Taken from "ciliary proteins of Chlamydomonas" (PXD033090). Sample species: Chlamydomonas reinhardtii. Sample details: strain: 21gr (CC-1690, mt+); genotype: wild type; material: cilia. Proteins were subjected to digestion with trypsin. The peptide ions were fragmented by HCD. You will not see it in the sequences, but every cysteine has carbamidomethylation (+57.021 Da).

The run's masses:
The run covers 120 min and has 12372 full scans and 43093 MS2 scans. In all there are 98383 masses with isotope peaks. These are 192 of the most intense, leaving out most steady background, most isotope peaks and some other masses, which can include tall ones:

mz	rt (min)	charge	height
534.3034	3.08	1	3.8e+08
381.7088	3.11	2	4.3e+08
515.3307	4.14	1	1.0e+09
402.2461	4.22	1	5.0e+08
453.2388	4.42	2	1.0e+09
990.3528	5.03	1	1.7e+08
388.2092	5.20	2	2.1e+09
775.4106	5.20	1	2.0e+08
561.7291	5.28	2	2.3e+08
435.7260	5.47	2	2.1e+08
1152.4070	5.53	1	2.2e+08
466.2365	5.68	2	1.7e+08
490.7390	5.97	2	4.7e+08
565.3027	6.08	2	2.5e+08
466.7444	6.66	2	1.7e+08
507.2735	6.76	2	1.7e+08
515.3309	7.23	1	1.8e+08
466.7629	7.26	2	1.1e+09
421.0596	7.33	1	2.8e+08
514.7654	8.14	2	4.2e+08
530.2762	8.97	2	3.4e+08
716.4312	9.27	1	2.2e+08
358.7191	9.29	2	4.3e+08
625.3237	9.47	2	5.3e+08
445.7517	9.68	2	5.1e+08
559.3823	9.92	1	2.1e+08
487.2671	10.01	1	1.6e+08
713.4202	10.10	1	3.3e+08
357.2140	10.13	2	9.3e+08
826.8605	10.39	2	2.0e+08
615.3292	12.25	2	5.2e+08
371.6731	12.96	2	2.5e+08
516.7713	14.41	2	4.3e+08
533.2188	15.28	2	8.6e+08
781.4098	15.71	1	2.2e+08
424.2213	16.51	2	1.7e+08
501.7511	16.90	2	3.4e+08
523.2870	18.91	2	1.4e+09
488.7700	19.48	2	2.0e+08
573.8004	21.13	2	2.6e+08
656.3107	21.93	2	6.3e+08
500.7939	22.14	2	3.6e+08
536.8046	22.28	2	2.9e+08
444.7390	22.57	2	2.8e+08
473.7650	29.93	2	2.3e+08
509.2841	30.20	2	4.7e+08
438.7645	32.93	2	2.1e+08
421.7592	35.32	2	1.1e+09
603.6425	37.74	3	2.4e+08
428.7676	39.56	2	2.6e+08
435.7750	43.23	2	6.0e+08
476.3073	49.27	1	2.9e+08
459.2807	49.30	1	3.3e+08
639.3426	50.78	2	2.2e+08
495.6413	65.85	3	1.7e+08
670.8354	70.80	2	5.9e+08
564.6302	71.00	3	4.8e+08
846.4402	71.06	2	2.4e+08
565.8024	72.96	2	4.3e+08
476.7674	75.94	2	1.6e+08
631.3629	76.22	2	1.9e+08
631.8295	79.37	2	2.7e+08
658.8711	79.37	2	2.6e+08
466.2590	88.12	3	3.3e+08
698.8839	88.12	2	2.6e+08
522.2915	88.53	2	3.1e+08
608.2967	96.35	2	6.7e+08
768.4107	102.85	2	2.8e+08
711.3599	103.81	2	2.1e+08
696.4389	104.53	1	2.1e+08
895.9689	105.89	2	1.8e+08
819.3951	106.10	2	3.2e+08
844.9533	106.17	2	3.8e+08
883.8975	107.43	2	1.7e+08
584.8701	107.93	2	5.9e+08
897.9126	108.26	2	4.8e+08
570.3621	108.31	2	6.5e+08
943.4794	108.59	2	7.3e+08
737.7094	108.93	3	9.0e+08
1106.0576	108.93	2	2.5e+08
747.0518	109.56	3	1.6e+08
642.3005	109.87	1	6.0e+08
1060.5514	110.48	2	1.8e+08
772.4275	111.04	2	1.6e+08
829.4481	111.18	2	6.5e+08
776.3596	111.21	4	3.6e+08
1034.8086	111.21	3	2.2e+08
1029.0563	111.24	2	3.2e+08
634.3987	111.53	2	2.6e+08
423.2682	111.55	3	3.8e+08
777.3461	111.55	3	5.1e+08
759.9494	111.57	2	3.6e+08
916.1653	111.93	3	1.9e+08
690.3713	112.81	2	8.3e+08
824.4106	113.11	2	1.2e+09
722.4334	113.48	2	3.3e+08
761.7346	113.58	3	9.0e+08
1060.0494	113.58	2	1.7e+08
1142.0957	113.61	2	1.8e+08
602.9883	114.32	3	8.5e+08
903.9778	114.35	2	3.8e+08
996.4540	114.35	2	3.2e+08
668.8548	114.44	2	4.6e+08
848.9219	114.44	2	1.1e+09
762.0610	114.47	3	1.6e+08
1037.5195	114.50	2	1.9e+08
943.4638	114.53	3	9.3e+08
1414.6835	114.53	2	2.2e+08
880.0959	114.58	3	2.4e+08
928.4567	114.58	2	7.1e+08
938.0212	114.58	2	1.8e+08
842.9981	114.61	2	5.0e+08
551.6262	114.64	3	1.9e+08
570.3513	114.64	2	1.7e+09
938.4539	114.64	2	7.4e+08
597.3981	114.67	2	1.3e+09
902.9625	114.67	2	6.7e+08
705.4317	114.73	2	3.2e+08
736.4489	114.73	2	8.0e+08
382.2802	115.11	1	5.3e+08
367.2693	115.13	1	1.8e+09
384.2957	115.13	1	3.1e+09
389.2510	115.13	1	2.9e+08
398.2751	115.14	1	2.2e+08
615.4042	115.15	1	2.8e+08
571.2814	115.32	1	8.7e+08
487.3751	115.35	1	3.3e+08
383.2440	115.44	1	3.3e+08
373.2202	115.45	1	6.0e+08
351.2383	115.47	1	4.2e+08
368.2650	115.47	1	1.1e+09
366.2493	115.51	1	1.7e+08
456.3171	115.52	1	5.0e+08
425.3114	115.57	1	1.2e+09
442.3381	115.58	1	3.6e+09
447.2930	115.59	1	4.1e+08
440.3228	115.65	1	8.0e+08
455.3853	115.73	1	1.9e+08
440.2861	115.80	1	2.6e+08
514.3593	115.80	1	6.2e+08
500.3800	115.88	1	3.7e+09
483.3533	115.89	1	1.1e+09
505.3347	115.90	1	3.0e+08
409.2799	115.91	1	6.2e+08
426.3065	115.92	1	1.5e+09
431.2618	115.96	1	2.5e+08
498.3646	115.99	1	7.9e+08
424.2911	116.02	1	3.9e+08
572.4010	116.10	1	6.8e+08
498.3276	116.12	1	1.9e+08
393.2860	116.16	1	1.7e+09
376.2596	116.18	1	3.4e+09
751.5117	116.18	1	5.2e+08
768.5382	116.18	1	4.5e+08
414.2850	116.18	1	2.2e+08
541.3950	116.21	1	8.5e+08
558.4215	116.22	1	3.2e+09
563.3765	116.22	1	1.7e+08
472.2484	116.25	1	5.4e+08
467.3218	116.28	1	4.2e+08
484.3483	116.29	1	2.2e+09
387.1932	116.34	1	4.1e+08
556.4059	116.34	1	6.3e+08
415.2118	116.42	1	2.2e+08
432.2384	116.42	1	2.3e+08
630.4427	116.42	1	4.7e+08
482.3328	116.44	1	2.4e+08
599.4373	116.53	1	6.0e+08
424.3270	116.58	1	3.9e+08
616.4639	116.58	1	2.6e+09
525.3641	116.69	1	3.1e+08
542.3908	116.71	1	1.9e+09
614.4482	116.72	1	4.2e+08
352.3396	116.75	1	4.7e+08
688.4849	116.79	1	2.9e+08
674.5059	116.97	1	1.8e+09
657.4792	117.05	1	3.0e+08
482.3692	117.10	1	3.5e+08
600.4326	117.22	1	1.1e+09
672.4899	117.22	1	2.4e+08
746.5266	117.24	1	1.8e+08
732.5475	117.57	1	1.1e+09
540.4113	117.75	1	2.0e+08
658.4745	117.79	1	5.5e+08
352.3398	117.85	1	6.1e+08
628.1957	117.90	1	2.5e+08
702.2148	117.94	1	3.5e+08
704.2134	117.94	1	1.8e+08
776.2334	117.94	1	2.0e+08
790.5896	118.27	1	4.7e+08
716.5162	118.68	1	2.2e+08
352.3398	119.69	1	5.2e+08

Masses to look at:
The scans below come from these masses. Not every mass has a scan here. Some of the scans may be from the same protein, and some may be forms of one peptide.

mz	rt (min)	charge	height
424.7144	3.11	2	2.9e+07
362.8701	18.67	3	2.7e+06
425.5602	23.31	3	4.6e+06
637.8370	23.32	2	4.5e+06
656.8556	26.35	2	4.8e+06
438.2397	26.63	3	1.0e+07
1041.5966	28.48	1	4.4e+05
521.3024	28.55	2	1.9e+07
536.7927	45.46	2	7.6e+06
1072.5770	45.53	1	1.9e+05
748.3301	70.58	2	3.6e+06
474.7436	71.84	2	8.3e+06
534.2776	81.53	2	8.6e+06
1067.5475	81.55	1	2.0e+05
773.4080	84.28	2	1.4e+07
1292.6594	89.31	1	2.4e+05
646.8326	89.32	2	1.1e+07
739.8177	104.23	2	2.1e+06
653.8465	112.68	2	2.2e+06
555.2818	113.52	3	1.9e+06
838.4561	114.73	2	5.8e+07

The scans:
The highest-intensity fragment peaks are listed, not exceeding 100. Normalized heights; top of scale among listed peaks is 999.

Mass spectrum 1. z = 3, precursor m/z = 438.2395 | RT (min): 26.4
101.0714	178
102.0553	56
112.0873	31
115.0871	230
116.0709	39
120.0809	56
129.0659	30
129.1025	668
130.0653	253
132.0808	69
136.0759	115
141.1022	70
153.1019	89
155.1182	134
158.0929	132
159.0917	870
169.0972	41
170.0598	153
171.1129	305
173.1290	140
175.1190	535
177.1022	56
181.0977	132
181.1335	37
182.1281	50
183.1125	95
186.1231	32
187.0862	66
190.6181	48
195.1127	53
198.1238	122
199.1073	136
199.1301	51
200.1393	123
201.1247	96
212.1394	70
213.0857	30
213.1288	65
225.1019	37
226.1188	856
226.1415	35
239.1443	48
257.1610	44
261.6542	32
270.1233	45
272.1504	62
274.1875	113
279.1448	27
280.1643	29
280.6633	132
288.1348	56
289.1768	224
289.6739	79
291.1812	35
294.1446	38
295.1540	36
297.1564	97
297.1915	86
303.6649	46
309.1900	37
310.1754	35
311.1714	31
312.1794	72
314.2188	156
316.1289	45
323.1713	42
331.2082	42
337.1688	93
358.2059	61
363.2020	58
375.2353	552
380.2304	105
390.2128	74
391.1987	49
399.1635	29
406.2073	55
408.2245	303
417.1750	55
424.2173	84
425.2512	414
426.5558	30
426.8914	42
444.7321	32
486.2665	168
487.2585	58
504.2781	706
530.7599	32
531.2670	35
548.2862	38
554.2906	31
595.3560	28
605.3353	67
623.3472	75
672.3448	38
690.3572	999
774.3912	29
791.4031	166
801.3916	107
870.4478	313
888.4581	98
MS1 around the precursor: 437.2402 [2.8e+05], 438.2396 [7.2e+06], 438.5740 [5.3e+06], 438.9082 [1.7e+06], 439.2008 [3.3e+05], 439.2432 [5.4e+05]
Suggested sequence: KAPQPTWETVR 0.99
Source protein: Dynein gamma chain, flagellar outer arm (ODA2, Q39575)
Ion assignments: {"imm. Q": 101.0714, "imm. E": 102.0553, "imm. R-17": 112.0873, "int(AP-28)": 141.1022, "y1-17": 158.0929, "imm. W": 159.0917, "int(AP)": 169.0972, "int(PT-28)": 171.1129, "int(TV-28)": 173.1290, "y1": 175.1190, "int(PT-18)": 181.0977, "b2-18": 182.1281, "b2-17": 183.1125, "int(PQ-28)": 198.1238, "int(PT)": 199.1073, "b2": 200.1393, "int(TV)": 201.1247, "b4^2": 213.1288, "int(PQ)": 226.1188, "y2-17": 257.1610, "b5^2": 261.6542, "int(TW-18)": 270.1233, "y2": 274.1875, "b3-17": 280.1643, "int(TW)": 288.1348, "int(APQ)": 297.1564, "b3": 297.1915, "b6-17^2": 303.6649, "b6^2": 312.1794, "int(WE)": 316.1289, "int(PQP)": 323.1713, "y5-17^2": 337.1688, "y3-17": 358.2059, "y3": 375.2353, "int(TWE-18)": 399.1635, "b4-17": 408.2245, "int(TWE)": 417.1750, "int(PQPT)": 424.2173, "b4": 425.2512, "y7^2": 444.7321, "y4-18": 486.2665, "y4": 504.2781, "y9-18^2": 548.2862, "a6": 595.3560, "b6-18": 605.3353, "b6": 623.3472, "y5-18": 672.3448, "y5": 690.3572, "y6": 791.4031, "y7-18": 870.4478, "y7": 888.4581}

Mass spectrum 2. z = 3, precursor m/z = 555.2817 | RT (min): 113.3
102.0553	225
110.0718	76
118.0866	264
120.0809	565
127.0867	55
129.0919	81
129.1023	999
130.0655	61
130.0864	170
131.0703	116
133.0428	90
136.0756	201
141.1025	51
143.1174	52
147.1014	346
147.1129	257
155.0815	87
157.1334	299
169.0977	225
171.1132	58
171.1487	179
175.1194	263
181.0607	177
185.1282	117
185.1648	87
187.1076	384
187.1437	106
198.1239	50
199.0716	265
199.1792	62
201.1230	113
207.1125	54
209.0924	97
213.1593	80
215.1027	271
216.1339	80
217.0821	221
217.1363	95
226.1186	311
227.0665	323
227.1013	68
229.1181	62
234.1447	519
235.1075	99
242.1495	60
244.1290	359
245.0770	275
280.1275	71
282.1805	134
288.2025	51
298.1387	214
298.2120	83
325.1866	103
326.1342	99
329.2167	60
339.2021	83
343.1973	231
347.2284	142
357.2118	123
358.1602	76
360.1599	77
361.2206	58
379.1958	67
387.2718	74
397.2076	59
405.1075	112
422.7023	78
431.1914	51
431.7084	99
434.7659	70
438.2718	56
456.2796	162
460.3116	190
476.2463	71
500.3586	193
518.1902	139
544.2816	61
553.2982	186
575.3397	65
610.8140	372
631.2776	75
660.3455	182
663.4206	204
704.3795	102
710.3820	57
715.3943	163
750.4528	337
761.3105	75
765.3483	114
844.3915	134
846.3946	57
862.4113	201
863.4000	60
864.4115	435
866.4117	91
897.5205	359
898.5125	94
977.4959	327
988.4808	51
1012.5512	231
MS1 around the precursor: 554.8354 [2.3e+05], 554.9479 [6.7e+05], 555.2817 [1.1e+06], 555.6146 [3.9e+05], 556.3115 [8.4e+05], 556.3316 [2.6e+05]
Suggested sequence: EDVVDKICEDLLSK isolated at M+1 0.99
Source protein: Dynein gamma chain, flagellar outer arm (ODA2, Q39575)
Ion assignments: {"a1": 102.0553, "y1-18": 129.1023, "y1-17": 130.0864, "imm. C(cam)": 133.0428, "y1": 147.1129, "y2-18": 216.1339, "a2": 217.0821, "b2-18": 227.0665, "y2": 234.1447, "b2": 245.0770, "b3-18": 326.1342, "y3-18": 329.2167, "int(VDK)": 343.1973, "y3": 347.2284, "int(DKI)": 357.2118, "int(EDL)": 358.1602, "int(CED)": 405.1075, "int(VDKI)": 456.2796, "y4": 460.3116, "int(ICED)": 518.1902, "y9^2": 553.2982, "y5": 575.3397, "y10^2": 610.8140, "y11^2": 660.3455, "y6": 704.3795, "y7-18": 846.3946, "y7": 864.4115, "y8": 977.4959}

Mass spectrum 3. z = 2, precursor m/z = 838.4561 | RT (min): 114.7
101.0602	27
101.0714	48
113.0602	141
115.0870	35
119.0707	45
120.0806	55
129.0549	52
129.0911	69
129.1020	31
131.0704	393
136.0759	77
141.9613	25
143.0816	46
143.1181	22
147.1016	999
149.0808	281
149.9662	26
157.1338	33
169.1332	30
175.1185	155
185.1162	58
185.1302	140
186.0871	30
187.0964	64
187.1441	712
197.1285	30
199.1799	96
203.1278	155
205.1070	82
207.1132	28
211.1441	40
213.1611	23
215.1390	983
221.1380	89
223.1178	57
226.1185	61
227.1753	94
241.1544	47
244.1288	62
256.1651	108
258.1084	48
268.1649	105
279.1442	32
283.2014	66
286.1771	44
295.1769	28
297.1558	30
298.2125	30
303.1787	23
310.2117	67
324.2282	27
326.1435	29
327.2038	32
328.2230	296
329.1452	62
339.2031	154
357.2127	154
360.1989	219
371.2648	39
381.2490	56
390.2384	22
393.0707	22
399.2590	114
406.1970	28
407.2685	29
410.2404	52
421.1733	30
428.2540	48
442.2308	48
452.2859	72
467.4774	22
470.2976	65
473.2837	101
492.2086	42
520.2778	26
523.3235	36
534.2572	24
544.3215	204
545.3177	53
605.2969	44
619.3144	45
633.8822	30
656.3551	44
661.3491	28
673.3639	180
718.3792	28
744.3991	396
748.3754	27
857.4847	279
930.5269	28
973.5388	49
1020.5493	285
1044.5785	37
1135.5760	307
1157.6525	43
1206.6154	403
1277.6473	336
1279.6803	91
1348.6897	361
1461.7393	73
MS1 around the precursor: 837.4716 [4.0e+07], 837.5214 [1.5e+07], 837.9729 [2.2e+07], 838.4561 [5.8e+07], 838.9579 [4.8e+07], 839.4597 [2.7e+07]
Suggested sequence: TLIAAADYIAEALGQR 0.99
Source protein: Dynein gamma chain, flagellar outer arm (ODA2, Q39575)
Ion assignments: {"imm. Q": 101.0714, "int(AA-28)": 115.0870, "imm. Y": 136.0759, "int(AA)": 143.0816, "int(IA-28)": 157.1338, "y1": 175.1185, "int(IA)": 185.1302, "int(GQ)": 186.0871, "a2": 187.1441, "b2-18": 197.1285, "int(LI-28)": 199.1799, "b2": 215.1390, "int(LI)": 227.1753, "int(IAA)": 256.1651, "int(AAD)": 258.1084, "int(LIA)": 298.2125, "y2": 303.1787, "b3-18": 310.2117, "int(IAAA)": 327.2038, "b3": 328.2230, "int(AAAD)": 329.1452, "y3": 360.1989, "a4": 371.2648, "b4-18": 381.2490, "b4": 399.2590, "int(AADY)": 421.1733, "b5-18": 452.2859, "b5": 470.2976, "y4": 473.2837, "b6-18": 523.3235, "y5": 544.3215, "b7": 656.3551, "y6": 673.3639, "y7": 744.3991, "y8": 857.4847, "y9": 1020.5493, "y10": 1135.5760, "y11": 1206.6154, "y12": 1277.6473, "y13": 1348.6897}

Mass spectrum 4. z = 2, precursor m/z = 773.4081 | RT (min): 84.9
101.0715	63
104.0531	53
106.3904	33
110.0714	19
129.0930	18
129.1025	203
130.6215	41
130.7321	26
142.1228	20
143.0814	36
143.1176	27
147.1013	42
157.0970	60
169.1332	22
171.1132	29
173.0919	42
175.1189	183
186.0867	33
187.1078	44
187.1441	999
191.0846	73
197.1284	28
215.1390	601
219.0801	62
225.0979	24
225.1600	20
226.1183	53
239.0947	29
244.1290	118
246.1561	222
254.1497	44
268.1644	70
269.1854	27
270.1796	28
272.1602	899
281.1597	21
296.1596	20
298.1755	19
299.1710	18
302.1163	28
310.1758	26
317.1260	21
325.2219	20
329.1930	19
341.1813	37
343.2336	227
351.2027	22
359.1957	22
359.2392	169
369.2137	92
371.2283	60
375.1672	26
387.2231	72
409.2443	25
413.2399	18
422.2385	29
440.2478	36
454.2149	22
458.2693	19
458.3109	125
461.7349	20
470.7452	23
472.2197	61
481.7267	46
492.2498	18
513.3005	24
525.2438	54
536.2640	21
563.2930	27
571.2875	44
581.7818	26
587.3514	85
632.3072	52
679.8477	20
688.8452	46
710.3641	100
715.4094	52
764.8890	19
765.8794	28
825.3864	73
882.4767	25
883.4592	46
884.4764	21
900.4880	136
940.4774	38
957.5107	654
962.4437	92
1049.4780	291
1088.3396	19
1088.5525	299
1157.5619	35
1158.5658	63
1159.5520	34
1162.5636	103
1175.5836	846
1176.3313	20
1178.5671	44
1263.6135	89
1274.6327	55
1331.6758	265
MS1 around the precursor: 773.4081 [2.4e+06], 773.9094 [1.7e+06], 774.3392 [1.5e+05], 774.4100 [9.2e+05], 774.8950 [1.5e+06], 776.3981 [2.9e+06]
Suggested sequence: TLGVSMGQGQEVIAR 0.99
Source protein: Dynein gamma chain, flagellar outer arm (ODA2, Q39575)
Ion assignments: {"imm. Q": 101.0715, "imm. M": 104.0531, "int(GV-28)": 129.1025, "int(LG-28)": 143.1176, "int(GV)": 157.0970, "int(LG)": 171.1132, "y1": 175.1189, "int(GQ)": 186.0867, "int(VS)": 187.1078, "a2": 187.1441, "int(SM-28)": 191.0846, "b2-18": 197.1284, "b2": 215.1390, "int(SM)": 219.0801, "int(GVS-18)": 226.1183, "int(GVS)": 244.1290, "y2": 246.1561, "b3-18": 254.1497, "int(LGV)": 270.1796, "b3": 272.1602, "int(MGQ)": 317.1260, "a4": 343.2336, "y3": 359.2392, "b4": 371.2283, "int(GVSM)": 375.1672, "int(EVIA)": 413.2399, "b5-18": 440.2478, "y4": 458.3109, "y9-17^2": 470.7452, "y10-17^2": 536.2640, "b6-18": 571.2875, "y5": 587.3514, "y6": 715.4094, "parent-17^2": 764.8890, "y8-18": 882.4767, "y8-17": 883.4592, "y8": 900.4880, "y9-17": 940.4774, "y9": 957.5107, "y10": 1088.5525, "y11-17": 1158.5658, "y11": 1175.5836, "y13": 1331.6758}

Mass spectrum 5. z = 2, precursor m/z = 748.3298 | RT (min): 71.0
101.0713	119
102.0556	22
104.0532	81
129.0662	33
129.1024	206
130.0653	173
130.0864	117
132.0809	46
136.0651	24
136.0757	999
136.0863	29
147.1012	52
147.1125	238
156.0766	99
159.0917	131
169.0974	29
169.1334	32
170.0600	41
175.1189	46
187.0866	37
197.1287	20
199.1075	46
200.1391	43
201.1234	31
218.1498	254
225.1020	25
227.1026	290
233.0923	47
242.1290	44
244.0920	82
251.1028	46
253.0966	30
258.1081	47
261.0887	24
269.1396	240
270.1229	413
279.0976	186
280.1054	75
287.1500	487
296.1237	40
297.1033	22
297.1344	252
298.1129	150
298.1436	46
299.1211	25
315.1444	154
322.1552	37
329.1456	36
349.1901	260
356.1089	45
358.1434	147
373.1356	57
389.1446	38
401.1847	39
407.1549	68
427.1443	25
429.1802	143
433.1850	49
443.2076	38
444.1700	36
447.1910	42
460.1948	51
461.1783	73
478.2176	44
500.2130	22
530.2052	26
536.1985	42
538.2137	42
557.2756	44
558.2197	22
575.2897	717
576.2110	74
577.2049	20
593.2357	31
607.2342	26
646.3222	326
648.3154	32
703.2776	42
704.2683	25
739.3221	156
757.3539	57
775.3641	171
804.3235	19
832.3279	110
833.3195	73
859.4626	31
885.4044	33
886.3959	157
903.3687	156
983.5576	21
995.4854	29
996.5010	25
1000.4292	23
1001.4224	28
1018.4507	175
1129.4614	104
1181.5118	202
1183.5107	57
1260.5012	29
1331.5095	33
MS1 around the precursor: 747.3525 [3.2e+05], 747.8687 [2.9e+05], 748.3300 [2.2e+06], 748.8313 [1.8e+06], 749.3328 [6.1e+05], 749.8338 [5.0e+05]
Suggested sequence: QWYDQEAPEMAK 0.99
Source protein: Dynein gamma chain, flagellar outer arm (ODA2, Q39575)
Ion assignments: {"a1": 101.0713, "imm. E": 102.0556, "imm. M": 104.0532, "y1-18": 129.1024, "y1-17": 130.0864, "imm. Y": 136.0757, "y1": 147.1125, "imm. W": 159.0917, "int(AP)": 169.0974, "int(PE-28)": 199.1075, "y2-18": 200.1391, "y2-17": 201.1234, "y2": 218.1498, "int(PE)": 227.1026, "int(DQ)": 244.0920, "int(YD-28)": 251.1028, "int(QE)": 258.1081, "int(EM)": 261.0887, "int(YD)": 279.0976, "a2": 287.1500, "b2-18": 297.1344, "b2": 315.1444, "int(QEA)": 329.1456, "y3": 349.1901, "int(PEM)": 358.1434, "int(DQE)": 373.1356, "int(YDQ)": 407.1549, "int(APEM)": 429.1802, "y8-18^2": 443.2076, "int(DQEA)": 444.1700, "b3-18": 460.1948, "b3-17": 461.1783, "int(YDQE)": 536.1985, "y5-18": 557.2756, "y5": 575.2897, "b4-17": 576.2110, "b4": 593.2357, "y6": 646.3222, "b5-18": 703.2776, "b5-17": 704.2683, "parent-18^2": 739.3221, "y7-18": 757.3539, "y7": 775.3641, "b6-18": 832.3279, "y8-18": 885.4044, "y8-17": 886.3959, "b7-18": 903.3687, "y9-17": 1001.4224, "y9": 1018.4507, "b9-18": 1129.4614, "y10": 1181.5118, "b10-18": 1260.5012}

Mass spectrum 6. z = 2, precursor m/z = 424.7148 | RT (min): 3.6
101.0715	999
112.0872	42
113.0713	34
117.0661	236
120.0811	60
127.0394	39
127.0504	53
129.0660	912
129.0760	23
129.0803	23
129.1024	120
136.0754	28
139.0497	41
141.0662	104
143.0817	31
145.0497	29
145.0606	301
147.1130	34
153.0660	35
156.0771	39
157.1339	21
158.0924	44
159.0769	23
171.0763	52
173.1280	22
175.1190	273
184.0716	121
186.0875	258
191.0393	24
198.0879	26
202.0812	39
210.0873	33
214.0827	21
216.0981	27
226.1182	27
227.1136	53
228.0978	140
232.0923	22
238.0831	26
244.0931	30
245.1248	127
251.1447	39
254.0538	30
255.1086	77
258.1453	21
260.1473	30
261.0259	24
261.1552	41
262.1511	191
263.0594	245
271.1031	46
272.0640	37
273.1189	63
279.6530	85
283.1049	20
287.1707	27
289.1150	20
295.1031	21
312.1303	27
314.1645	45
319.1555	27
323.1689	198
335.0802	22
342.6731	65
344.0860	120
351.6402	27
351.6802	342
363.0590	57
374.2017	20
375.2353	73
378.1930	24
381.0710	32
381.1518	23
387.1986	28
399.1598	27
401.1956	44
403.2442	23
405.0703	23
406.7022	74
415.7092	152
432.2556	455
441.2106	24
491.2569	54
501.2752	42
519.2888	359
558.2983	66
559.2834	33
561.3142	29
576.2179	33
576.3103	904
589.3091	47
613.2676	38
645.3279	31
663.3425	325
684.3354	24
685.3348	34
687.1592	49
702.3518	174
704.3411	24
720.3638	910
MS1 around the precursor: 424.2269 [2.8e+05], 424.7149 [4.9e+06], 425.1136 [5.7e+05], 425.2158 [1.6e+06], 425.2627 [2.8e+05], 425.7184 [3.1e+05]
Suggested sequence: GAGSGSGLSR 0.99
Source protein: Dynein gamma chain, flagellar outer arm (ODA2, Q39575)
Ion assignments: {"a2": 101.0715, "imm. R-17": 112.0872, "int(GS-28)": 117.0661, "int(GS-18)": 127.0504, "b2": 129.0660, "int(GS)": 145.0606, "a3": 158.0924, "y1": 175.1190, "int(GSG-18)": 184.0716, "b3": 186.0875, "int(AGS-18)": 198.0879, "int(GSG)": 202.0812, "int(SGS-18)": 214.0827, "int(AGS)": 216.0981, "int(SGS)": 232.0923, "y2-17": 245.1248, "y5-18^2": 251.1447, "b4-18": 255.1086, "int(SGL)": 258.1453, "y5^2": 260.1473, "y2": 262.1511, "b4": 273.1189, "y6-18^2": 279.6530, "int(GSGS)": 289.1150, "b5-18": 312.1303, "y7-18^2": 323.1689, "y8-18^2": 351.6802, "y3": 375.2353, "y9-18^2": 387.1986, "b6-18": 399.1598, "parent-18^2": 415.7092, "y4": 432.2556, "y5-18": 501.2752, "y5": 519.2888, "y6-18": 558.2983, "y6-17": 559.2834, "y6": 576.3103, "y7-18": 645.3279, "y7": 663.3425, "y8-18": 702.3518, "y8": 720.3638}

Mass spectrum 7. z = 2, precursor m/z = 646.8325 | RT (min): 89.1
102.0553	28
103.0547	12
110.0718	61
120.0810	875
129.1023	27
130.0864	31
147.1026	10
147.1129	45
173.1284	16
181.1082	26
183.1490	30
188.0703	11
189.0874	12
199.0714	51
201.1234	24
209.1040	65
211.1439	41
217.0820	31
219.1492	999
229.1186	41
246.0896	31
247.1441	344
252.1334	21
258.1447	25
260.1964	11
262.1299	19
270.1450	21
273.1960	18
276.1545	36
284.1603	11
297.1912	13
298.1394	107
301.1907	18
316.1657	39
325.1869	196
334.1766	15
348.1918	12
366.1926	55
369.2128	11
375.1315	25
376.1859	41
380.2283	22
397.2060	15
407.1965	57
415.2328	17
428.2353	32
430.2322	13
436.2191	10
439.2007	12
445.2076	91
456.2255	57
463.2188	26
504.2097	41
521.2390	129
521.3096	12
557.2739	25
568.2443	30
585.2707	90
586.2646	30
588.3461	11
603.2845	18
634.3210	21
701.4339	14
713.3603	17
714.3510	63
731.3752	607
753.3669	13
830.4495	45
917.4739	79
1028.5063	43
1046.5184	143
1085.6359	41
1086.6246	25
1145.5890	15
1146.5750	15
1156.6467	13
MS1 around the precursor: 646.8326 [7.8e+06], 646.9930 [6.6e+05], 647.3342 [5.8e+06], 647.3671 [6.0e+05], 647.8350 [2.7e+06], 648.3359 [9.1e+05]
Suggested sequence: FVESVPLNMEK 0.99
Source protein: Dynein gamma chain, flagellar outer arm (ODA2, Q39575)
Ion assignments: {"imm. E": 102.0553, "imm. F": 120.0810, "y1-18": 129.1023, "y1-17": 130.0864, "y1": 147.1129, "int(PL-28)": 183.1490, "int(ES-28)": 189.0874, "int(ES-18)": 199.0714, "int(VE-28)": 201.1234, "int(PL)": 211.1439, "int(ES)": 217.0820, "a2": 219.1492, "int(VE)": 229.1186, "int(NM)": 246.0896, "b2": 247.1441, "y2-18": 258.1447, "y2": 276.1545, "int(SVP)": 284.1603, "int(PLN)": 325.1869, "a3": 348.1918, "y6^2": 366.1926, "int(NME)": 375.1315, "b3": 376.1859, "y3": 407.1965, "b4-18": 445.2076, "int(PLNM)": 456.2255, "b4": 463.2188, "y4-17": 504.2097, "y4": 521.2390, "int(PLNME)": 585.2707, "y5": 634.3210, "y6-18": 713.3603, "y6-17": 714.3510, "y6": 731.3752, "y7": 830.4495, "y8": 917.4739, "y9-18": 1028.5063, "y9": 1046.5184, "y10": 1145.5890}

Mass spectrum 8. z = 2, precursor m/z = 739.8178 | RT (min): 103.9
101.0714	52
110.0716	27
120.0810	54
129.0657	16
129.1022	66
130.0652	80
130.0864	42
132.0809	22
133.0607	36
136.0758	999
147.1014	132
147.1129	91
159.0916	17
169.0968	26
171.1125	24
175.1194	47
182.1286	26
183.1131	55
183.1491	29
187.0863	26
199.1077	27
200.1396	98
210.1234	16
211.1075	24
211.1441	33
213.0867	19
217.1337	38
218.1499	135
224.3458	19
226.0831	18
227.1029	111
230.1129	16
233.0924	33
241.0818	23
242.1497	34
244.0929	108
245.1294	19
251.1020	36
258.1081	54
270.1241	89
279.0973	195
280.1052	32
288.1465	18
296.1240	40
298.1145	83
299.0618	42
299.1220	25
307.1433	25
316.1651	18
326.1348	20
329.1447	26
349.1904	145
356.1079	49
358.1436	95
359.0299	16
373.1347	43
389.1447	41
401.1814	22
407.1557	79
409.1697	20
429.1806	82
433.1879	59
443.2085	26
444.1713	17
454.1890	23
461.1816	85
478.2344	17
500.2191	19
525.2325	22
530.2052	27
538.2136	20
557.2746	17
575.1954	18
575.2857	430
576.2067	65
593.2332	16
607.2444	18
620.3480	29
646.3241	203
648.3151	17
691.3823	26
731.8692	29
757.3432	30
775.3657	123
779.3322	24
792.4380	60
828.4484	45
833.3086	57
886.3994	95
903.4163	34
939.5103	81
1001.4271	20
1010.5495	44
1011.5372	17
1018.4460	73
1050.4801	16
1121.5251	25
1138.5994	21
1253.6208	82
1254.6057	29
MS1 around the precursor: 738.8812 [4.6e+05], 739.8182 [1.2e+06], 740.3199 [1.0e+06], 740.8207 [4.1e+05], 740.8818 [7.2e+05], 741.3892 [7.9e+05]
Against scan 5, this peptide measures about 17.02 Da lighter. Recurring here: that scan's y1, y2, y3, y5, y6, y7 and y9. Shifted by that mass: that scan's b2 to 298.1145, b4 to 576.2067.
Suggested sequence: [-17.0265]-QWYDQEAPEMAK 0.99
Source protein: Dynein gamma chain, flagellar outer arm (ODA2, Q39575)
Ion assignments: {"imm. Q": 101.0714, "y1-18": 129.1022, "y1-17": 130.0864, "imm. Y": 136.0758, "y1": 147.1129, "imm. W": 159.0916, "int(AP)": 169.0968, "int(PE-28)": 199.1077, "y2-18": 200.1396, "y2": 218.1499, "int(PE)": 227.1029, "int(QE-28)": 230.1129, "int(DQ)": 244.0929, "int(YD-28)": 251.1020, "int(QE)": 258.1081, "a2": 270.1241, "int(YD)": 279.0973, "b2-18": 280.1052, "b2": 298.1145, "int(QEA)": 329.1447, "y3": 349.1904, "int(PEM)": 358.1436, "int(DQE)": 373.1347, "int(YDQ)": 407.1557, "int(APEM)": 429.1806, "a3": 433.1879, "y8-18^2": 443.2085, "int(DQEA)": 444.1713, "b3": 461.1816, "y4": 478.2344, "y5-18": 557.2746, "y5": 575.2857, "b4": 576.2067, "int(WYDQ)": 593.2332, "y6": 646.3241, "y7": 775.3657, "b6": 833.3086, "y8-17": 886.3994, "y8": 903.4163, "y9-17": 1001.4271, "y9": 1018.4460}

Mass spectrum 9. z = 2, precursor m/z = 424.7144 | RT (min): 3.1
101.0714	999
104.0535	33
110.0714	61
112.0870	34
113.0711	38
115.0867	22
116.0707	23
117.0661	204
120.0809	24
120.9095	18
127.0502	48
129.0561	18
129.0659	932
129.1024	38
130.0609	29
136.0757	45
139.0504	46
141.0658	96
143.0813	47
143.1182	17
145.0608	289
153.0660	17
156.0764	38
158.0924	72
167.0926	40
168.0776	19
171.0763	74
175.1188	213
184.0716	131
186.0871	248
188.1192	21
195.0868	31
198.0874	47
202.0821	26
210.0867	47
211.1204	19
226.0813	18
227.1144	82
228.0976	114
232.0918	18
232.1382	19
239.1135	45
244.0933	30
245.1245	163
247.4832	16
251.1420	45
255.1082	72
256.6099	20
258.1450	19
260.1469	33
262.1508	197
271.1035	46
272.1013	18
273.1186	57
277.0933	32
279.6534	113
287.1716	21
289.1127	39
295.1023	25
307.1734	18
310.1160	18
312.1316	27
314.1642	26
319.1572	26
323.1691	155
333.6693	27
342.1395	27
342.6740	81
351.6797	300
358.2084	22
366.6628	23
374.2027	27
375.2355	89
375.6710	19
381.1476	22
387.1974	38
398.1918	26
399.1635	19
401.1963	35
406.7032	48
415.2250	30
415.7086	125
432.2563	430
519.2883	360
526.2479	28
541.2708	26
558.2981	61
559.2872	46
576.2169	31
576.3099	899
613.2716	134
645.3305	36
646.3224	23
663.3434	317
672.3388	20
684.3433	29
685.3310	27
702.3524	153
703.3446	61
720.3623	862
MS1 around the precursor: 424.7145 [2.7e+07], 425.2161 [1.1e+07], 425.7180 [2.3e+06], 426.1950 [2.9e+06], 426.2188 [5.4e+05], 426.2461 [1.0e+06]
Same precursor as scan 6. Shared peaks include that scan's y2, y3, y4, y5, y5^2, y6, y7 and y8.
Suggested sequence: GAGSGSGLSR 0.99
Source protein: Dynein gamma chain, flagellar outer arm (ODA2, Q39575)
Ion assignments: {"a2": 101.0714, "imm. R-17": 112.0870, "int(GS-28)": 117.0661, "int(GS-18)": 127.0502, "b2": 129.0659, "int(GS)": 145.0608, "a3": 158.0924, "b3-18": 168.0776, "y1": 175.1188, "int(GSG-18)": 184.0716, "b3": 186.0871, "int(GSG)": 202.0821, "int(SGS)": 232.0918, "y2-17": 245.1245, "y5-18^2": 251.1420, "b4-18": 255.1082, "int(SGL)": 258.1450, "y5^2": 260.1469, "y2": 262.1508, "b4": 273.1186, "y6-18^2": 279.6534, "int(GSGS)": 289.1127, "b5-18": 312.1316, "y7-18^2": 323.1691, "y8-18^2": 351.6797, "y3-17": 358.2084, "y3": 375.2355, "y9-18^2": 387.1974, "b6-18": 399.1635, "y4-17": 415.2250, "parent-18^2": 415.7086, "y4": 432.2563, "y5": 519.2883, "y6-18": 558.2981, "y6-17": 559.2872, "y6": 576.3099, "y7-18": 645.3305, "y7": 663.3434, "y8-18": 702.3524, "y8": 720.3623}

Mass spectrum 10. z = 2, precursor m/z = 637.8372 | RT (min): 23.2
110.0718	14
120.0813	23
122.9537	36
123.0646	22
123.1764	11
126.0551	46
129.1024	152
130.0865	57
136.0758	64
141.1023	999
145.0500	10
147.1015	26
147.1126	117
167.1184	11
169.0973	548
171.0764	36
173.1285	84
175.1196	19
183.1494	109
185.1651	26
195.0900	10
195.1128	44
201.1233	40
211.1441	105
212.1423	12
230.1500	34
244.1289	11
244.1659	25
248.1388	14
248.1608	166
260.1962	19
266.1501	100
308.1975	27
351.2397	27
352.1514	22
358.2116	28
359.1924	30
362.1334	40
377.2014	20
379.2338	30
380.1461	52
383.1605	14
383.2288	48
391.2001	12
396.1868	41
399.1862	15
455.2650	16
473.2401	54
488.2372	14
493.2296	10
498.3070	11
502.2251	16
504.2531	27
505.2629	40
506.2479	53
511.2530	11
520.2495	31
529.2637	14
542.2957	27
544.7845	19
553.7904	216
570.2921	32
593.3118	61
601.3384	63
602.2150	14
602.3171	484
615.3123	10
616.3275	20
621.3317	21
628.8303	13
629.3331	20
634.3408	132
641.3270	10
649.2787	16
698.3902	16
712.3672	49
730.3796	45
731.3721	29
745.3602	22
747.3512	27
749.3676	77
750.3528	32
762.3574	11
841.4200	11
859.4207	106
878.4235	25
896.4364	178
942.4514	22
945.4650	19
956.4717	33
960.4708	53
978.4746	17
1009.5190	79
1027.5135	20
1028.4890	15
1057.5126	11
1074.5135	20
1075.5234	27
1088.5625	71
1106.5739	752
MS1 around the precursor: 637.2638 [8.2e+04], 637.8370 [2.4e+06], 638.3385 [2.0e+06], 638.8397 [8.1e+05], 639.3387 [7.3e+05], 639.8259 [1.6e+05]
Suggested sequence: APPLFDKEETK 0.99
Source protein: Dynein gamma chain, flagellar outer arm (ODA2, Q39575)
Ion assignments: {"imm. F": 120.0813, "y1-18": 129.1024, "y1-17": 130.0865, "a2": 141.1023, "y1": 147.1126, "int(PP-28)": 167.1184, "b2": 169.0973, "int(PL-28)": 183.1494, "int(PP)": 195.1128, "int(PL)": 211.1441, "y2-18": 230.1500, "int(DK)": 244.1289, "b3-18": 248.1388, "y2": 248.1608, "b3": 266.1501, "int(PPL)": 308.1975, "a4": 351.2397, "int(PLF)": 358.2116, "y3-18": 359.1924, "y3": 377.2014, "b4": 379.2338, "int(FDK)": 391.2001, "int(PPLF)": 455.2650, "int(PLFD)": 473.2401, "y4-18": 488.2372, "y8^2": 505.2629, "y4": 506.2479, "y9-18^2": 544.7845, "y9^2": 553.7904, "int(PPLFD)": 570.2921, "y10-18^2": 593.3118, "int(PLFDK)": 601.3384, "y10^2": 602.3171, "y5-18": 616.3275, "parent-18^2": 628.8303, "y5": 634.3408, "b6": 641.3270, "int(PPLFDK)": 698.3902, "int(PLFDKE)": 730.3796, "y6": 749.3676, "y7-18": 878.4235, "y7": 896.4364, "y8": 1009.5190, "b9": 1027.5135, "y9-18": 1088.5625, "y9": 1106.5739}

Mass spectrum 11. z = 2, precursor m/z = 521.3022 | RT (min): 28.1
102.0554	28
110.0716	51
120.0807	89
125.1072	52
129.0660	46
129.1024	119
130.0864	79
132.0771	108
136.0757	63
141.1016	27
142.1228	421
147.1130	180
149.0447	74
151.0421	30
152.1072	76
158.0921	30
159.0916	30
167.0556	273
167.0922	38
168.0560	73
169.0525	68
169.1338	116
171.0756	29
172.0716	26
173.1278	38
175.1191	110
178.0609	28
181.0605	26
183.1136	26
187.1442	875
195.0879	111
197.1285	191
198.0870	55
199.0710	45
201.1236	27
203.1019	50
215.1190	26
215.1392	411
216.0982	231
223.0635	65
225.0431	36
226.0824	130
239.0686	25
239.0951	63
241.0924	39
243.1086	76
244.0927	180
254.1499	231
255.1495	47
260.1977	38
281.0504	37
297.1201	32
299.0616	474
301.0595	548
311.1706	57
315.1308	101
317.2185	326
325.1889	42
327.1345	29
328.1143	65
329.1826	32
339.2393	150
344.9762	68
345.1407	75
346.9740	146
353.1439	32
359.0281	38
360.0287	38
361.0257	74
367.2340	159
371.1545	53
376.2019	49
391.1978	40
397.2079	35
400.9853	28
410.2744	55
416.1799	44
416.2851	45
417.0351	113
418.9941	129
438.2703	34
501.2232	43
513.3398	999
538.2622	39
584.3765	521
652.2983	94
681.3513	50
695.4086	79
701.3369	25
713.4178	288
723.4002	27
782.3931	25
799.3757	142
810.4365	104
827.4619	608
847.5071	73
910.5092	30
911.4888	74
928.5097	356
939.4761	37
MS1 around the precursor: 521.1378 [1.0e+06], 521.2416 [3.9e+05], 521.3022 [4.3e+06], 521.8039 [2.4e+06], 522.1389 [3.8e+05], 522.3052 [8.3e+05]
Suggested sequence: ITNEAPVGIK 0.99
Source protein: Dynein gamma chain, flagellar outer arm (ODA2, Q39575)
Ion assignments: {"imm. E": 102.0554, "y1-18": 129.1024, "y1-17": 130.0864, "y1": 147.1130, "a2": 187.1442, "b2-18": 197.1285, "int(TN-18)": 198.0870, "b2": 215.1392, "int(TN)": 216.0982, "int(NE-18)": 226.0824, "int(NE)": 244.0927, "int(PVG)": 254.1499, "y2": 260.1977, "int(NEA-18)": 297.1201, "b3-18": 311.1706, "int(NEA)": 315.1308, "y3": 317.2185, "int(APVG)": 325.1889, "b3": 329.1826, "int(TNE)": 345.1407, "int(PVGI)": 367.2340, "int(EAPV)": 397.2079, "int(TNEA)": 416.1799, "y4": 416.2851, "y5": 513.3398, "y6": 584.3765, "y7-18": 695.4086, "y7": 713.4178, "y8-17": 810.4365, "y8": 827.4619, "y9-17": 911.4888, "y9": 928.5097}

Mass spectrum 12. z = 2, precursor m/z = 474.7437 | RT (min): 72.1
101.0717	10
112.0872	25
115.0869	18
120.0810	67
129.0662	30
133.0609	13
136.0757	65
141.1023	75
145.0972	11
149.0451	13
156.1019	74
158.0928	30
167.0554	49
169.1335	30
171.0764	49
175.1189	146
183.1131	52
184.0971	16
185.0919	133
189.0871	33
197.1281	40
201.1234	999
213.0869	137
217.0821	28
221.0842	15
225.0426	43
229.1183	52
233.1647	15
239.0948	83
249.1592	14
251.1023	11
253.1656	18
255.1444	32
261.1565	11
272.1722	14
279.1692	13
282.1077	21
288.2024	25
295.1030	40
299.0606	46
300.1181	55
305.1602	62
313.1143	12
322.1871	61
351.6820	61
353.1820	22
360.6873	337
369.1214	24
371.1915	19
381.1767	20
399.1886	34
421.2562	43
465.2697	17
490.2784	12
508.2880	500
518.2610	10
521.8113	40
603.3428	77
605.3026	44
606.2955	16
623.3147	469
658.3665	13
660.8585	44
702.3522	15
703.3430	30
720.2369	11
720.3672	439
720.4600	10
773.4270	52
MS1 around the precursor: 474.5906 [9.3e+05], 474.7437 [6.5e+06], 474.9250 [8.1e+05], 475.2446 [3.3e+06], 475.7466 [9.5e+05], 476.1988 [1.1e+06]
Suggested sequence: DIPDSVFR 0.99
Source protein: Dynein gamma chain, flagellar outer arm (ODA2, Q39575)
Ion assignments: {"imm. R-17": 112.0872, "imm. F": 120.0810, "y1-17": 158.0928, "y1": 175.1189, "int(PD-28)": 185.0919, "a2": 201.1234, "int(PD)": 213.0869, "b2": 229.1183, "int(PDS-18)": 282.1077, "int(PDS)": 300.1181, "y2-17": 305.1602, "y2": 322.1871, "y6-18^2": 351.6820, "y6^2": 360.6873, "int(PDSV)": 399.1886, "y3": 421.2562, "y4-18": 490.2784, "y4": 508.2880, "y5-18": 605.3026, "y5": 623.3147, "y6-18": 702.3522, "y6-17": 703.3430, "y6": 720.3672}

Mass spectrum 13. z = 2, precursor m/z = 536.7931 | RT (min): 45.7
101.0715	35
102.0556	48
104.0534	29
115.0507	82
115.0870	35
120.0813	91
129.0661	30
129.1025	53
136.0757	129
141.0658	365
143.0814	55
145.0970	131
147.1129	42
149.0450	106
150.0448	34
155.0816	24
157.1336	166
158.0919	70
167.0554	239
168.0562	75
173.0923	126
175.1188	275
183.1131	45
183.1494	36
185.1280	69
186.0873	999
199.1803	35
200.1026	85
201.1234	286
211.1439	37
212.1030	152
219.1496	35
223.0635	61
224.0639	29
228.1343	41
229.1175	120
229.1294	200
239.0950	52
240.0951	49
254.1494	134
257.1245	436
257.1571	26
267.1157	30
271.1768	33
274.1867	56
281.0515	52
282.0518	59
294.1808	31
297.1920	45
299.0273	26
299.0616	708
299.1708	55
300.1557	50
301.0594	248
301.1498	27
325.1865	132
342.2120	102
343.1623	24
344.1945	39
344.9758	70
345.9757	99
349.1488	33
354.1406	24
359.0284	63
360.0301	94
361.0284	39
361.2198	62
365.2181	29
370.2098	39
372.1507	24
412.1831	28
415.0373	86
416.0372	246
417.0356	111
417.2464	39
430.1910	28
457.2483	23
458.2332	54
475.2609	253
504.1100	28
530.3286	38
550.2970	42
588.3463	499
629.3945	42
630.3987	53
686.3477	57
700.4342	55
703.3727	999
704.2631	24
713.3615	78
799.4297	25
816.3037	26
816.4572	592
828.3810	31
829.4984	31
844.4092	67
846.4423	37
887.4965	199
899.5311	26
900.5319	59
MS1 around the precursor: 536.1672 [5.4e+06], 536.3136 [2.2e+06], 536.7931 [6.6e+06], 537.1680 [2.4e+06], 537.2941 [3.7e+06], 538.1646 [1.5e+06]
Suggested sequence: GGAALDINSVR 0.99
Source protein: Dynein gamma chain, flagellar outer arm (ODA2, Q39575)
Ion assignments: {"int(GA-28)": 101.0715, "b2": 115.0507, "int(AA-28)": 115.0870, "int(GA)": 129.0661, "int(AA)": 143.0814, "int(AL-28)": 157.1336, "a3": 158.0919, "y1": 175.1188, "int(AL)": 185.1280, "b3": 186.0873, "int(GAA)": 200.1026, "int(LD-28)": 201.1234, "int(IN)": 228.1343, "int(LD)": 229.1175, "a4": 229.1294, "b4": 257.1245, "y2": 274.1867, "int(ALD)": 300.1557, "int(NSV)": 301.1498, "a5": 342.2120, "int(DIN)": 343.1623, "y3-17": 344.1945, "y3": 361.2198, "b5": 370.2098, "int(DINS)": 430.1910, "y4-18": 457.2483, "y4-17": 458.2332, "y4": 475.2609, "y5": 588.3463, "y6-17": 686.3477, "y6": 703.3727, "y7-17": 799.4297, "y7": 816.4572, "y8": 887.4965}

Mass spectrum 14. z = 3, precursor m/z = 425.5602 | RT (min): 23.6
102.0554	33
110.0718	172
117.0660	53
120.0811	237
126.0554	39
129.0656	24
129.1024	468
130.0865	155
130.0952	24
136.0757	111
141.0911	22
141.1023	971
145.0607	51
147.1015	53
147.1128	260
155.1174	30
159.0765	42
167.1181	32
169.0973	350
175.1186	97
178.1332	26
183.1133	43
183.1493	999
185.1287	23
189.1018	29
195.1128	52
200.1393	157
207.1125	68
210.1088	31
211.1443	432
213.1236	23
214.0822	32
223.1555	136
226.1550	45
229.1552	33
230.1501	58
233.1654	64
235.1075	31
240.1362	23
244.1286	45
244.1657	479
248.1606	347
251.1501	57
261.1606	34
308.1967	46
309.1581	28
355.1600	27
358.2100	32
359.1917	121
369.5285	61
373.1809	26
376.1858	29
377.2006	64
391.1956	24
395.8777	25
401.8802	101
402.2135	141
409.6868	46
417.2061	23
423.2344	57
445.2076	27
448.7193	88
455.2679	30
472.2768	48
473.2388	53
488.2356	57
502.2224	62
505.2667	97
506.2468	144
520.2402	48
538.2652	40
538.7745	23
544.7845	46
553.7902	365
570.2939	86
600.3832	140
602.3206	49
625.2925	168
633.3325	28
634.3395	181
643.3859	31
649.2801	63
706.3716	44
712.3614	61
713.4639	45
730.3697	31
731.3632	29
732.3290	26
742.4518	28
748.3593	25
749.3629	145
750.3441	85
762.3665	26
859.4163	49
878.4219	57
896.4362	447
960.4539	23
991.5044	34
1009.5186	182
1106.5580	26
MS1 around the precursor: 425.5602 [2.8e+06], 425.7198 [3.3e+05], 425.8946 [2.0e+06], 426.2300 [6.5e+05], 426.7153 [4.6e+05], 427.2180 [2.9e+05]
Same neutral mass as scan 10, at another charge and at about the same time. Recurring here: scan 10's y5, y6, y7, y8, y8^2, y9, y9^2 and y10^2.
Suggested sequence: APPLFDKEETK 0.99
Source protein: Dynein gamma chain, flagellar outer arm (ODA2, Q39575)
Ion assignments: {"imm. E": 102.0554, "imm. F": 120.0811, "y1-18": 129.1024, "y1-17": 130.0865, "a2": 141.1023, "y1": 147.1128, "int(PP-28)": 167.1181, "b2": 169.0973, "int(PL-28)": 183.1493, "y3^2": 189.1018, "int(PP)": 195.1128, "int(PL)": 211.1443, "y2-18": 230.1501, "int(LF-28)": 233.1654, "int(DK)": 244.1286, "y2": 248.1606, "int(LF)": 261.1606, "int(PPL)": 308.1967, "y5-17^2": 309.1581, "int(PLF)": 358.2100, "y3-18": 359.1917, "y9^3": 369.5285, "int(LFD)": 376.1858, "y3": 377.2006, "int(FDK)": 391.1956, "y10^3": 401.8802, "y10^3+i": 402.2135, "y7^2": 448.7193, "int(PPLF)": 455.2679, "int(PLFD)": 473.2388, "y4-18": 488.2356, "y8^2": 505.2667, "y4": 506.2468, "int(FDKE)": 520.2402, "y9-18^2": 544.7845, "y9^2": 553.7902, "int(PPLFD)": 570.2939, "y10^2": 602.3206, "y5": 634.3395, "y6-18": 731.3632, "y6": 749.3629, "y7-18": 878.4219, "y7": 896.4362, "y8-18": 991.5044, "y8": 1009.5186, "y9": 1106.5580}

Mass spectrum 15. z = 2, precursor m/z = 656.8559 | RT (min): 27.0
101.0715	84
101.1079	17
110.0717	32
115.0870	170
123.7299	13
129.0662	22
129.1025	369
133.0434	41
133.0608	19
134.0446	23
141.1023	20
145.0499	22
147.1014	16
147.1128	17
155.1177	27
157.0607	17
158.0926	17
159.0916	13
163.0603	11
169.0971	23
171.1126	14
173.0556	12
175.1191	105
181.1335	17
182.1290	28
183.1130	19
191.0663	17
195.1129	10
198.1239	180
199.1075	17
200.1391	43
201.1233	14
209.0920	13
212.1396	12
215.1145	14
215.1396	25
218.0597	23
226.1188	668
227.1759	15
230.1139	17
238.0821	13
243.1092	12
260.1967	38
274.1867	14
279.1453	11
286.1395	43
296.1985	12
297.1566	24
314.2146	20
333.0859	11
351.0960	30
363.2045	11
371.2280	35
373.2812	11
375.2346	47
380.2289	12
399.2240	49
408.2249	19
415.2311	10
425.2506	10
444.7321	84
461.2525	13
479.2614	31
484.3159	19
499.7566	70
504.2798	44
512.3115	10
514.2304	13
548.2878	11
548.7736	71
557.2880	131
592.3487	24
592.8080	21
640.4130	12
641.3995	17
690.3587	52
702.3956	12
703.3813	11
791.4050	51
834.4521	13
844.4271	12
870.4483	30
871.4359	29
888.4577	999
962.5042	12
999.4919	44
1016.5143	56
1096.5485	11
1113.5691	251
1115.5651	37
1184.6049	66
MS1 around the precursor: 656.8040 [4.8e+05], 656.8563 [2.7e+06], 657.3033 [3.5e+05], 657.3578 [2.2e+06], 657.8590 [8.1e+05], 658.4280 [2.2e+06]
The same neutral mass as scan 1, in a different charge state. Recurring here: scan 1's y1, y2, y3, y4, y5, y6, y7 and y7^2.
Suggested sequence: KAPQPTWETVR 0.99
Source protein: Dynein gamma chain, flagellar outer arm (ODA2, Q39575)
Ion assignments: {"imm. Q": 101.0715, "a1": 101.1079, "int(AP-28)": 141.1023, "y1-17": 158.0926, "imm. W": 159.0916, "int(AP)": 169.0971, "int(PT-28)": 171.1126, "y1": 175.1191, "b2-18": 182.1290, "b2-17": 183.1130, "int(PQ-28)": 198.1239, "int(PT)": 199.1075, "b2": 200.1391, "int(TV)": 201.1233, "int(PQ)": 226.1188, "y2": 274.1867, "int(APQ)": 297.1566, "y3": 375.2346, "b4-17": 408.2249, "b4": 425.2506, "y7^2": 444.7321, "y8-18^2": 499.7566, "y4": 504.2798, "int(PTWE)": 514.2304, "y9-18^2": 548.2878, "y9-17^2": 548.7736, "y9^2": 557.2880, "y10^2": 592.8080, "y5": 690.3587, "y6": 791.4050, "y7-18": 870.4483, "y7-17": 871.4359, "y7": 888.4577, "y8-17": 999.4919, "y8": 1016.5143, "y9-17": 1096.5485, "y9": 1113.5691, "y10": 1184.6049}

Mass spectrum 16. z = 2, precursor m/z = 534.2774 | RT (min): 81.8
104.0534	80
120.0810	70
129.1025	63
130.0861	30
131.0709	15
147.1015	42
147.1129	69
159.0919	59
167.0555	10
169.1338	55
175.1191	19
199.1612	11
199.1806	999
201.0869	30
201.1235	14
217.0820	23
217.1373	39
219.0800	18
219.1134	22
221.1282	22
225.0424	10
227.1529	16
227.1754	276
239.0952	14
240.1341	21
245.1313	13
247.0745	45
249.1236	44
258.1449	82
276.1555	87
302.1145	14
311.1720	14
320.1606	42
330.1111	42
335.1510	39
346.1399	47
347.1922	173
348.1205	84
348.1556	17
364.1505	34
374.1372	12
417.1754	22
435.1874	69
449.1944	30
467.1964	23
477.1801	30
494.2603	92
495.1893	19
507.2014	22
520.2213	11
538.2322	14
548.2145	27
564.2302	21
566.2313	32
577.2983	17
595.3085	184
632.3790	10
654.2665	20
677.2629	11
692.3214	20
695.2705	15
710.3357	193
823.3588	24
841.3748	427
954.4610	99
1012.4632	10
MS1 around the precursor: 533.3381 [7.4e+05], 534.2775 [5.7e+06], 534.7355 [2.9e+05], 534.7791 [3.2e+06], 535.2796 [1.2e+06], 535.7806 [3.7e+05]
Suggested sequence: LLMDTFAEK 0.99
Source protein: Dynein gamma chain, flagellar outer arm (ODA2, Q39575)
Ion assignments: {"imm. M": 104.0534, "imm. F": 120.0810, "y1-18": 129.1025, "y1-17": 130.0861, "y1": 147.1129, "a2": 199.1806, "int(AE)": 201.0869, "int(DT)": 217.0820, "int(LM-28)": 217.1373, "int(MD-28)": 219.0800, "int(FA)": 219.1134, "int(TF-28)": 221.1282, "b2": 227.1754, "int(LM)": 245.1313, "int(MD)": 247.0745, "int(TF)": 249.1236, "y2-18": 258.1449, "y2": 276.1555, "int(TFA)": 320.1606, "int(MDT-18)": 330.1111, "int(DTF-18)": 346.1399, "y3": 347.1922, "int(MDT)": 348.1205, "int(FAE)": 348.1556, "int(DTF)": 364.1505, "int(DTFA)": 435.1874, "y4": 494.2603, "int(MDTF)": 495.1893, "y5-18": 577.2983, "y5": 595.3085, "y6-18": 692.3214, "y6": 710.3357, "y7-18": 823.3588, "y7": 841.3748, "y8": 954.4610}

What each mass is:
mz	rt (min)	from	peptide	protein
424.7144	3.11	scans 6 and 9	GAGSGSGLSR	ODA2
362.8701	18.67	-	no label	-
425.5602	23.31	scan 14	APPLFDKEETK	ODA2
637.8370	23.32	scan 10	APPLFDKEETK	ODA2
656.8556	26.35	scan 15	KAPQPTWETVR	ODA2
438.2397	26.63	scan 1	KAPQPTWETVR	ODA2
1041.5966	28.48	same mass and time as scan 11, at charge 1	ITNEAPVGIK	ODA2
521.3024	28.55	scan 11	ITNEAPVGIK	ODA2
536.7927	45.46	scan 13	GGAALDINSVR	ODA2
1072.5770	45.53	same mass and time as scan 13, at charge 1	GGAALDINSVR	ODA2
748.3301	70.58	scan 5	QWYDQEAPEMAK	ODA2
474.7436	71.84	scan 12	DIPDSVFR	ODA2
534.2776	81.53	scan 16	LLMDTFAEK	ODA2
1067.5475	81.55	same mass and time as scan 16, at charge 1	LLMDTFAEK	ODA2
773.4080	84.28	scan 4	TLGVSMGQGQEVIAR	ODA2
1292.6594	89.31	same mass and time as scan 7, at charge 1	FVESVPLNMEK	ODA2
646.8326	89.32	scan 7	FVESVPLNMEK	ODA2
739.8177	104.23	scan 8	[-17.0265]-QWYDQEAPEMAK	ODA2
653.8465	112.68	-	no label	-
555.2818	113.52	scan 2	EDVVDKICEDLLSK isolated at M+1	ODA2
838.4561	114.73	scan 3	TLIAAADYIAEALGQR	ODA2

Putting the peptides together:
- Scans 1, 2, 3, 4, 5, 6, 7, 8, 9, 10, 11, 12, 13, 14, 15 and 16: 12 peptides of Dynein gamma chain, flagellar outer arm (ODA2, Q39575). These scans cover residues 3767-3777, 3803-3810, 3817-3828, 3853-3879, 3916-3930, 3995-4004, 4080-4090, 4109-4117 and 4198-4232 of its 4485 residues.